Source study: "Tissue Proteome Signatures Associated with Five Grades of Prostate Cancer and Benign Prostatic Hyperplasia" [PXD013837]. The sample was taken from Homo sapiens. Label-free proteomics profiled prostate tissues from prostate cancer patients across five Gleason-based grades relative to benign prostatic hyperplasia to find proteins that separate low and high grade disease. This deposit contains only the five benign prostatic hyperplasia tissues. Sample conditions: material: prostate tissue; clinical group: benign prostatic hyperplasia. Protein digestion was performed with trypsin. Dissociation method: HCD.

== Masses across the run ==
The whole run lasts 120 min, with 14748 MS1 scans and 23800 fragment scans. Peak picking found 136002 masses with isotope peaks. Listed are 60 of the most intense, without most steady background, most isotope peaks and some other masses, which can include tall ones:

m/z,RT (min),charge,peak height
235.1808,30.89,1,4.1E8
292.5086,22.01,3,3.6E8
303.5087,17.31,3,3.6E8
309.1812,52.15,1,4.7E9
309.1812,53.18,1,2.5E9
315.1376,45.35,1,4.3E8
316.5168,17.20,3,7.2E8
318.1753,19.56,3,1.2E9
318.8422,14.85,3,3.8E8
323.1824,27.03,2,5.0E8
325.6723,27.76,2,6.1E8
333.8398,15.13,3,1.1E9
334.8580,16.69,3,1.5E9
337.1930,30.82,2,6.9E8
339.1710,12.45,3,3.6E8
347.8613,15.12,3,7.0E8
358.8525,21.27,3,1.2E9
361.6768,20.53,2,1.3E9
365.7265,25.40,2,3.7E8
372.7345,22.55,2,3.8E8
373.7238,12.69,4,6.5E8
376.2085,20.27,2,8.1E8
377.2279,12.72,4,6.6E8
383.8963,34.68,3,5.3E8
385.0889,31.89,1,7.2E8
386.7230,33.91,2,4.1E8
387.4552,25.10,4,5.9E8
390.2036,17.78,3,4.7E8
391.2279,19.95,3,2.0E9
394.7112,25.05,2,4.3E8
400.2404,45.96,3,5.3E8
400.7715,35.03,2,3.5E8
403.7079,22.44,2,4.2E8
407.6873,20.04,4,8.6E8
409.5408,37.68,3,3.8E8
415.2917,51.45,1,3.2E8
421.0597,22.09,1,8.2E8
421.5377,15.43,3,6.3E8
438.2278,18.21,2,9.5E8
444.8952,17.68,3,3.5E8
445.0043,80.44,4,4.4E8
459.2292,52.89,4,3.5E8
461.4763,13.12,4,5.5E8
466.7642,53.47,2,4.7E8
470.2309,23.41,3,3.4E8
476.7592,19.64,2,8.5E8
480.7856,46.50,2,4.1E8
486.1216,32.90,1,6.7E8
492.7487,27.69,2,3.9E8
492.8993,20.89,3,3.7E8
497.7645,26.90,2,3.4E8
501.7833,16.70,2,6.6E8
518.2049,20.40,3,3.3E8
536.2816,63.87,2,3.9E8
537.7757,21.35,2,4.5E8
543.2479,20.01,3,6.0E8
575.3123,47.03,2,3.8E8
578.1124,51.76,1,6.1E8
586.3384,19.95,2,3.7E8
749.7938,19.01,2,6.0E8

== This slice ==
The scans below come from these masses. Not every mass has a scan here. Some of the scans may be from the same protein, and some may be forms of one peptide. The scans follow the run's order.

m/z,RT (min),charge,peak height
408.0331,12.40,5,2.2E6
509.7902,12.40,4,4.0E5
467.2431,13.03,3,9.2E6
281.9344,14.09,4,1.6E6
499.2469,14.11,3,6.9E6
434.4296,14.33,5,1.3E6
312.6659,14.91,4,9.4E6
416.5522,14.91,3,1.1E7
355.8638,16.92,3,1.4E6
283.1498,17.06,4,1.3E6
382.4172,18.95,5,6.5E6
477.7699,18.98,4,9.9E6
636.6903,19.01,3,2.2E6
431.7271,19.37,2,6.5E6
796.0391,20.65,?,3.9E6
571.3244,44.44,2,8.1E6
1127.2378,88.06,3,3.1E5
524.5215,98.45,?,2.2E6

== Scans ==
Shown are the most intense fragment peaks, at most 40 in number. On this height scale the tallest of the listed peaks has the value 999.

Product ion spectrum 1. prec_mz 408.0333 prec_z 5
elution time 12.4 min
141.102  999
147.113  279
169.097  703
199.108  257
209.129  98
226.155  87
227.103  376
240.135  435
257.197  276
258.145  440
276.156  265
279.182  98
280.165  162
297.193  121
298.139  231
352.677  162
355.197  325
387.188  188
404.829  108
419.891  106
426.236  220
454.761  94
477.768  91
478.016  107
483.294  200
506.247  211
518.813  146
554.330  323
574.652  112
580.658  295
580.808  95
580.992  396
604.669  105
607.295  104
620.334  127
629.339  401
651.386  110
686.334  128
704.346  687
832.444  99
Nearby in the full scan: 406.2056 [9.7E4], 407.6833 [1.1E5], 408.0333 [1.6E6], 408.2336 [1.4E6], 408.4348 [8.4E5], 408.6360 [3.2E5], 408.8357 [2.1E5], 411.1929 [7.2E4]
Best match: KPAPEKKPAEKKPTTEEK, very strong
Identified fragments: 147.11 -> y1; 276.16 -> y2; 506.25 -> y4; 607.30 -> y5; 704.35 -> y6; 352.68 -> y6²⁺; 832.44 -> y7; 580.81 -> y10²⁺; 629.34 -> y11²⁺; 419.89 -> y11³⁺; 580.66 -> y15³⁺; 226.16 -> b2; 297.19 -> b3; 651.39 -> b6; 258.15 -> y2-H2O; 387.19 -> y3-H2O; 686.33 -> y6-H2O; 620.33 -> y11-H2O²⁺; 209.13 -> b2-NH3; 279.18 -> b3-H2O; 280.17 -> b3-NH3; 141.10 -> internal PA-CO; 169.10 -> internal PA; 199.11 -> internal PT; 227.10 -> internal PE; 257.20 -> internal KK; 298.14 -> internal APE; 355.20 -> internal PEK; 426.24 -> internal APEK; 483.29 -> internal PEKK; 554.33 -> internal PAEKK; 580.99 -> y15³⁺ M+1

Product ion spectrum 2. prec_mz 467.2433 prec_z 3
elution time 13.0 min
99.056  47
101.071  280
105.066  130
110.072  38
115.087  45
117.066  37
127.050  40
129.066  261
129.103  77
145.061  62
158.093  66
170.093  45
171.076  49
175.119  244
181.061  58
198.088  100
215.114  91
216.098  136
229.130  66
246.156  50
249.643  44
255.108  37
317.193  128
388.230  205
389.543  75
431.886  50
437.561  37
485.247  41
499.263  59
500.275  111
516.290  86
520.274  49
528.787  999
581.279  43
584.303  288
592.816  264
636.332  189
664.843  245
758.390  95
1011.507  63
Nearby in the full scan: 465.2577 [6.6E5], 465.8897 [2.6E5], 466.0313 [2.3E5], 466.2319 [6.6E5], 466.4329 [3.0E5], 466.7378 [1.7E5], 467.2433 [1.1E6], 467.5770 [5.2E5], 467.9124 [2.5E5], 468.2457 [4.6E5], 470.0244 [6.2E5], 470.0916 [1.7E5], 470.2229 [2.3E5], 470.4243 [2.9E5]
Best match: AGSQGGR[Dimethyl]GGGAQAAAR, strong
Identified fragments: 175.12 -> y1; 246.16 -> y2; 317.19 -> y3; 388.23 -> y4; 516.29 -> y5; 758.39 -> y9; 500.28 -> y11²⁺; 528.79 -> y12²⁺; 592.82 -> y13²⁺; 636.33 -> y14²⁺; 664.84 -> y15²⁺; 129.07 -> b2; 216.10 -> b3; 158.09 -> y1-NH3; 229.13 -> y2-NH3; 499.26 -> y5-NH3; 520.27 -> y12-NH3²⁺; 584.30 -> y13-NH3²⁺; 198.09 -> b3-H2O; 101.07 -> a2; 117.07 -> internal GS-CO; 127.05 -> internal GS-H2O; 145.06 -> internal GS

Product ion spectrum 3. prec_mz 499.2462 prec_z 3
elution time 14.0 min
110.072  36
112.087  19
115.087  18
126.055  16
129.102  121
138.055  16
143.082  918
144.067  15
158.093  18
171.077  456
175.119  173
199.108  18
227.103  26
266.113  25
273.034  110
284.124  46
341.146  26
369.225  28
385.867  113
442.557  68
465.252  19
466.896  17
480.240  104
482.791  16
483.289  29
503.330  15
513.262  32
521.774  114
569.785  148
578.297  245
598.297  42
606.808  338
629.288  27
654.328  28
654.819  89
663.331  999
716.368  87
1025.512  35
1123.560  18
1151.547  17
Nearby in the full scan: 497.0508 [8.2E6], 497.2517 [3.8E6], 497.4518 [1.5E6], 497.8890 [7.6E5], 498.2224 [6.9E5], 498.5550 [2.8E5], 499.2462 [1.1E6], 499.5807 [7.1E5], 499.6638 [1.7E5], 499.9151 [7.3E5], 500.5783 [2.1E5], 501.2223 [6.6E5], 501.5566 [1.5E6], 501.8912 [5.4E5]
Best match: GP[Oxidation]P[Oxidation]GP[Oxidation]P[Oxidation]GRP[Oxidation]GNSGIR, moderate
Identified fragments: 175.12 -> y1; 716.37 -> y7; 465.25 -> y9²⁺; 521.77 -> y10²⁺; 578.30 -> y11²⁺; 606.81 -> y12²⁺; 663.33 -> y13²⁺; 442.56 -> y13³⁺; 480.24 -> y14³⁺; 171.08 -> b2; 284.12 -> b3; 341.15 -> b4; 158.09 -> y1-NH3; 1025.51 -> y10-NH3; 513.26 -> y10-NH3²⁺; 569.79 -> y11-NH3²⁺; 598.30 -> y12-NH3²⁺; 654.33 -> y13-H2O²⁺; 654.82 -> y13-NH3²⁺; 266.11 -> b3-H2O; 143.08 -> a2; 199.11 -> internal P[Oxidation]P[Oxidation]-CO; 227.10 -> internal P[Oxidation]P[Oxidation]; 112.09 -> Imm-R-NH3

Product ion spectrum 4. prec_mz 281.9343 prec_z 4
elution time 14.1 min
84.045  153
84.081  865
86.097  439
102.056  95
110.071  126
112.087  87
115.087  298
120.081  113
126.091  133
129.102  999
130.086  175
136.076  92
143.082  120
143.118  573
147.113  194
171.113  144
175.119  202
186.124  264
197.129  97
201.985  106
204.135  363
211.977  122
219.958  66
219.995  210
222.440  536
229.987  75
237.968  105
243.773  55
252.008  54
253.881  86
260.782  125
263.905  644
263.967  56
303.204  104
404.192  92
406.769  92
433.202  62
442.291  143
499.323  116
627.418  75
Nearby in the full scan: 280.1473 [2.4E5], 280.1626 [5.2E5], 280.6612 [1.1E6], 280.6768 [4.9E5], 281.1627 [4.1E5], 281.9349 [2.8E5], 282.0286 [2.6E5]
Best match: AAVAGKKPVVGK, very strong
Identified fragments: 147.11 -> y1; 204.14 -> y2; 303.20 -> y3; 499.32 -> y5; 627.42 -> y6; 406.77 -> y8²⁺; 442.29 -> y9²⁺; 143.08 -> b2; 129.10 -> y1-H2O; 130.09 -> y1-NH3; 186.12 -> y2-H2O; 115.09 -> a2; 84.08 -> Imm-K-NH3

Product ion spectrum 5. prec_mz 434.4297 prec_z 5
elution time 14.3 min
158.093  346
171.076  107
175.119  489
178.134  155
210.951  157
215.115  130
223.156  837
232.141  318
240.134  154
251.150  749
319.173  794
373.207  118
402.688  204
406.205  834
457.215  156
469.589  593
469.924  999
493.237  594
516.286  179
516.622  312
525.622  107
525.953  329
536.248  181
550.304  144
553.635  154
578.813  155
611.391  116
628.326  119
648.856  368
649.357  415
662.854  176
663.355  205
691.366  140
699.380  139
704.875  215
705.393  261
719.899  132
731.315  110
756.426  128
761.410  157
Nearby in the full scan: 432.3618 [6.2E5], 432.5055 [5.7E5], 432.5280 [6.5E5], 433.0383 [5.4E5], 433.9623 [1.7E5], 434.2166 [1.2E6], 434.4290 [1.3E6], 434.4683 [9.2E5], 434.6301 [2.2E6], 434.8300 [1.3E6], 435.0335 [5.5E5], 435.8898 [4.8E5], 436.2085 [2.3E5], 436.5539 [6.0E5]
Best match: HLGAQQRPAHRPGPATSSSGR, strong
Identified fragments: 175.12 -> y1; 232.14 -> y2; 319.17 -> y3; 406.21 -> y4; 493.24 -> y5; 251.15 -> b2; 469.59 -> b13³⁺; 525.62 -> b15³⁺; 158.09 -> y1-NH3; 215.12 -> y2-NH3; 223.16 -> a2; 469.92 -> b13³⁺ M+1

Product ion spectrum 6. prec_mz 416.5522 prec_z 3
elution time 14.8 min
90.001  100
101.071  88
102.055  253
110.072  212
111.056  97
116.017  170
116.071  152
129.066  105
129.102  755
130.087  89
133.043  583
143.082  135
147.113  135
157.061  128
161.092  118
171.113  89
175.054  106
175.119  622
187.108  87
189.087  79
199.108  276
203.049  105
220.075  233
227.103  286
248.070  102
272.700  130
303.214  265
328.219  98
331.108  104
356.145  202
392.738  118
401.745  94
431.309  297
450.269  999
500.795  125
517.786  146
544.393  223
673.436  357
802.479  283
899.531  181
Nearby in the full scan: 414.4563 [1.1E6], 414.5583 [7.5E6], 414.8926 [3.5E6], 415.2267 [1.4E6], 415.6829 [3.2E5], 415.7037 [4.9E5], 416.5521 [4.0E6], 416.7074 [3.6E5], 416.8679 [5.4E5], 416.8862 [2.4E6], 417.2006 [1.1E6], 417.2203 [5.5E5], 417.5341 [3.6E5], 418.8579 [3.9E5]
Best match: C[Carbamidomethyl]STPEEIKKR, very strong
Identified fragments: 175.12 -> y1; 303.21 -> y2; 431.31 -> y3; 544.39 -> y4; 272.70 -> y4²⁺; 673.44 -> y5; 802.48 -> y6; 401.75 -> y6²⁺; 899.53 -> y7; 450.27 -> y7²⁺; 500.80 -> y8²⁺; 248.07 -> b2; 328.22 -> y5-H2O²⁺; 392.74 -> y6-H2O²⁺; 331.11 -> b3-H2O; 133.04 -> a1; 220.08 -> a2; 161.09 -> internal ST-CO; 171.11 -> internal TP-CO; 189.09 -> internal ST; 199.11 -> internal TP; 227.10 -> internal PE; 356.15 -> internal PEE; 102.06 -> Imm-E

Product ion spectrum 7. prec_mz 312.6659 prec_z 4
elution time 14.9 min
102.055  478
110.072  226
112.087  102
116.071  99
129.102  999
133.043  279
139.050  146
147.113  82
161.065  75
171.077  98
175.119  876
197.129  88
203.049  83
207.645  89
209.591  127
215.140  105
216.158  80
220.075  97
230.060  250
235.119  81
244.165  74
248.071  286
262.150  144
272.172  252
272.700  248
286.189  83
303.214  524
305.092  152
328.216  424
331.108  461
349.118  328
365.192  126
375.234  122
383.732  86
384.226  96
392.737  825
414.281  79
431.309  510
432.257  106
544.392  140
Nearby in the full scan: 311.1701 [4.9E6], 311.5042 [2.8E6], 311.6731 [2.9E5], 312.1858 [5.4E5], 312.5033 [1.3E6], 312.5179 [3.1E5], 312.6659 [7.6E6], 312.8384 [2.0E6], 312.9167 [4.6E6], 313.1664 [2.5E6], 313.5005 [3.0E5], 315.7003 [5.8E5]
Same neutral mass as scan 6, in a different charge state and at about the same time. The peaks in common include that scan's b2, y1, y2, y3, y4 and y4²⁺.
Best match: C[Carbamidomethyl]STPEEIKKR, very strong
Identified fragments: 175.12 -> y1; 303.21 -> y2; 431.31 -> y3; 216.16 -> y3²⁺; 544.39 -> y4; 272.70 -> y4²⁺; 248.07 -> b2; 349.12 -> b3; 286.19 -> y2-NH3; 414.28 -> y3-NH3; 207.65 -> y3-NH3²⁺; 328.22 -> y5-H2O²⁺; 392.74 -> y6-H2O²⁺; 230.06 -> b2-H2O; 331.11 -> b3-H2O; 133.04 -> a1; 220.08 -> a2; 102.06 -> Imm-E; 112.09 -> Imm-R-NH3

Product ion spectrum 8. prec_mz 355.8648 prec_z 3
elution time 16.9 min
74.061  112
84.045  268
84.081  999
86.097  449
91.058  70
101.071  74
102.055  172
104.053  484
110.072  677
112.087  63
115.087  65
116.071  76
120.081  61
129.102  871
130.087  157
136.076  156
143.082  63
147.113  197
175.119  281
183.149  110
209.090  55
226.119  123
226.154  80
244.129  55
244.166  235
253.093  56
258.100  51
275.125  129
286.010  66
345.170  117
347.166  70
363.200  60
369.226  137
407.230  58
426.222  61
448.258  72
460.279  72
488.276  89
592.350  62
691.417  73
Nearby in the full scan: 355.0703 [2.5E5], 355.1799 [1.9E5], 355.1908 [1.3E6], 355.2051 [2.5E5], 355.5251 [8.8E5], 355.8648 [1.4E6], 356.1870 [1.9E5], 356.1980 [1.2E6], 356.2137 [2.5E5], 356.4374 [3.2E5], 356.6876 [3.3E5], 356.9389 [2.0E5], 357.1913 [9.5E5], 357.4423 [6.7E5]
Best match: MDKVGKYPK, very strong
Identified fragments: 147.11 -> y1; 74.06 -> y1²⁺; 244.17 -> y2; 407.23 -> y3; 592.35 -> y5; 691.42 -> y6; 129.10 -> y1-H2O; 130.09 -> y1-NH3; 226.15 -> y2-H2O; 448.26 -> internal VGKY; 84.08 -> Imm-K-NH3; 104.05 -> Imm-M; 136.08 -> Imm-Y

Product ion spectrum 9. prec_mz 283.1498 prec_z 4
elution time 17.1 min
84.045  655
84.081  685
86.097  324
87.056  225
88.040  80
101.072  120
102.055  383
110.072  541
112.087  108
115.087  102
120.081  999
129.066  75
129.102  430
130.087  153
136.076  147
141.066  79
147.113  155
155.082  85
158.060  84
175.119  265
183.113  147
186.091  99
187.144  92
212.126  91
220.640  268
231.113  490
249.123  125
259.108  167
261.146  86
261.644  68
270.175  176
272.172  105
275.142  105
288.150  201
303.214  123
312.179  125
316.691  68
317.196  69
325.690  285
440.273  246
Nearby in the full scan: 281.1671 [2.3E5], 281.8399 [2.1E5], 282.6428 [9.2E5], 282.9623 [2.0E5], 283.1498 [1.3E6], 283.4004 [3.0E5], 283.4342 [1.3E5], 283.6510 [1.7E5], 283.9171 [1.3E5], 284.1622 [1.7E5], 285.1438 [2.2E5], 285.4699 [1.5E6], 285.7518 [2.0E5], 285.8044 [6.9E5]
Best match: EFNAEVHRK, strong
Identified fragments: 147.11 -> y1; 303.21 -> y2; 440.27 -> y3; 220.64 -> y3²⁺; 270.18 -> y4²⁺; 129.10 -> y1-H2O; 130.09 -> y1-NH3; 212.13 -> y3-NH3²⁺; 325.69 -> y5-H2O²⁺; 259.11 -> b2-H2O; 102.06 -> a1; 249.12 -> a2; 84.05 -> Imm-E-H2O; 84.08 -> Imm-K-NH3; 87.06 -> Imm-N; 110.07 -> Imm-H; 112.09 -> Imm-R-NH3; 120.08 -> Imm-F

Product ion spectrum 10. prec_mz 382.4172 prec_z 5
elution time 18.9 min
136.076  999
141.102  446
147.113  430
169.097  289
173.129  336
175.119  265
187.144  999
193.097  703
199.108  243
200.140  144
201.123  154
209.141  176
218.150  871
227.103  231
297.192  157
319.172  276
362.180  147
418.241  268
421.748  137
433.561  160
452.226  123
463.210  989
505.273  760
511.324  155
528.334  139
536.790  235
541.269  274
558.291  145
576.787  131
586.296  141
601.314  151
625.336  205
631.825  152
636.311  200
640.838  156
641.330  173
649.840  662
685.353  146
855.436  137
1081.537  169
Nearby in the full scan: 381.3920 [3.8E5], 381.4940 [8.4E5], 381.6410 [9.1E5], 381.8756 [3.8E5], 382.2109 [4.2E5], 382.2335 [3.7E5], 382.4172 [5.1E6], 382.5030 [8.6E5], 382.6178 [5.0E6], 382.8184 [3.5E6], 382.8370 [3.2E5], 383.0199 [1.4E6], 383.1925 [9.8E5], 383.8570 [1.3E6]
Best match: VTIKPAPETEKRPQDAK, very strong
Identified fragments: 147.11 -> y1; 218.15 -> y2; 558.29 -> y5; 421.75 -> y7²⁺; 536.79 -> y9²⁺; 601.31 -> y10²⁺; 649.84 -> y11²⁺; 433.56 -> y11³⁺; 685.35 -> y12²⁺; 201.12 -> b2; 200.14 -> y2-H2O; 541.27 -> y5-NH3; 640.84 -> y11-H2O²⁺; 641.33 -> y11-NH3²⁺; 173.13 -> a2; 297.19 -> internal KPA

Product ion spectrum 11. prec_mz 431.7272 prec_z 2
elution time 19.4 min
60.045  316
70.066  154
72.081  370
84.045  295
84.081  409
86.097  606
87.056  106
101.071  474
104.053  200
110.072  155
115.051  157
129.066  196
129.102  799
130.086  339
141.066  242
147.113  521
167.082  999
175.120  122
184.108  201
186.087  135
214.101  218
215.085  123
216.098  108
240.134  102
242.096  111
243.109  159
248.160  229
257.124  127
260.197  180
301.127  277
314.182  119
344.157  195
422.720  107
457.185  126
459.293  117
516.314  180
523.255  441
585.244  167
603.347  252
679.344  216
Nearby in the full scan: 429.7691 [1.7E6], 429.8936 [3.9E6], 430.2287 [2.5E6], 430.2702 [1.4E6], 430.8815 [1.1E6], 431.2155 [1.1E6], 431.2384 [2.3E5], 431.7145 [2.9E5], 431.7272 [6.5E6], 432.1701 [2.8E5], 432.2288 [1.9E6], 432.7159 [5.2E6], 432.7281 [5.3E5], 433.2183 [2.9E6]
Best match: QMSGAQIK, very strong
Identified fragments: 147.11 -> y1; 260.20 -> y2; 459.29 -> y4; 516.31 -> y5; 603.35 -> y6; 129.10 -> y1-H2O; 130.09 -> y1-NH3; 242.10 -> b2-H2O; 457.19 -> b5-H2O; 585.24 -> b6-H2O; 101.07 -> a1; 422.72 -> parent-H2O²⁺; 216.10 -> internal SGA; 257.12 -> internal GAQ; 344.16 -> internal SGAQ; 60.05 -> Imm-S; 84.05 -> Imm-Q-NH3; 84.08 -> Imm-K-NH3; 86.10 -> Imm-L/I; 104.05 -> Imm-M
Likely interfering peptide: GGAGVGSMTK, charge 2, m/z 432.72; its peaks: 115.05 -> b2; 186.09 -> b3; 243.11 -> b4; 248.16 -> y2; 523.26 -> y5; 679.34 -> y7

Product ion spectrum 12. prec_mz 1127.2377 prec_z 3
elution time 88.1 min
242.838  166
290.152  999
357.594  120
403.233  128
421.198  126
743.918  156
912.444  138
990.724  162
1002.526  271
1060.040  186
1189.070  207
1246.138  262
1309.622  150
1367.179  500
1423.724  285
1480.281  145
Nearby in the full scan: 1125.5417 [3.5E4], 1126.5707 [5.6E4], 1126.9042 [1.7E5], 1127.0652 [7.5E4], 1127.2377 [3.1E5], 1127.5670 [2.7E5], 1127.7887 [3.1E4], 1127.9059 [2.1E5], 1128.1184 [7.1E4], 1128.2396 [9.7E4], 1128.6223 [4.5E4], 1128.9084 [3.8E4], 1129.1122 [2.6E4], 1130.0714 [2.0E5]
Best match: AFAMIIDKLEEDINSSMTN[Deamidated]STAASRPPVTLR, very weak; AFAMIIDKLEEDIN[Deamidated]SSMTNSTAASRPPVTLR, very weak
Same sequence; the site is what is uncertain.
Identified fragments under the best match: 1002.53 -> y19²⁺; 1060.04 -> y20²⁺; 1189.07 -> y22²⁺; 1367.18 -> y25²⁺; 1423.72 -> y26²⁺; 1480.28 -> y27²⁺; 290.15 -> b3; 421.20 -> b4

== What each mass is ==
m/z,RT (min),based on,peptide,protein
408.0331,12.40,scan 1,KPAPEKKPAEKKPTTEEK,RPL4
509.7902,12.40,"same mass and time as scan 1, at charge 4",KPAPEKKPAEKKPTTEEK,RPL4
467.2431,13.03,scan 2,AGSQGGR[Dimethyl]GGGAQAAAR,ALYREF
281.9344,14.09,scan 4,AAVAGKKPVVGK,RPL4
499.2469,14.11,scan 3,GP[Oxidation]P[Oxidation]GP[Oxidation]P[Oxidation]GRP[Oxidation]GNSGIR (uncertain),"COL12A1, if the peptide is right"
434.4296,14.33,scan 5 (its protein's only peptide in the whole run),HLGAQQRPAHRPGPATSSSGR,SORBS3 (rests on one peptide)
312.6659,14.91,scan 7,C[Carbamidomethyl]STPEEIKKR,DSTN
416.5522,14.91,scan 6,C[Carbamidomethyl]STPEEIKKR,DSTN
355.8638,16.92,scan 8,MDKVGKYPK,C3
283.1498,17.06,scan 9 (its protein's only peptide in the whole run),EFNAEVHRK,RPL5 (rests on one peptide)
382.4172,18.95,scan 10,VTIKPAPETEKRPQDAK,C3
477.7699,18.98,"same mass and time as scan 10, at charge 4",VTIKPAPETEKRPQDAK,C3
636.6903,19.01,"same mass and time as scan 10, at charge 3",VTIKPAPETEKRPQDAK,C3
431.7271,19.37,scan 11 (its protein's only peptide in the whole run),QMSGAQIK,PCBP1 (or a close relative) (rests on one peptide)
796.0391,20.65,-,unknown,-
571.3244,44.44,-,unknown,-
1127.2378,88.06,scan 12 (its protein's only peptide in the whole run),AFAMIIDKLEEDINSSMTN[Deamidated]STAASRPPVTLR (only a guess),"PCBP1, if the peptide is right (rests on one peptide)"
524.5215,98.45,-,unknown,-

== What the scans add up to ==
- Scans 1 and 4: 2 peptides of Large ribosomal subunit protein uL4 (RPL4, P36578). These scans cover residues 369-380 and 406-423 of its 427 residues.
- Scans 8 and 10: 2 peptides of Complement C3 (C3, P01024). These scans cover residues 680-688 and 1365-1381 of its 1663 residues.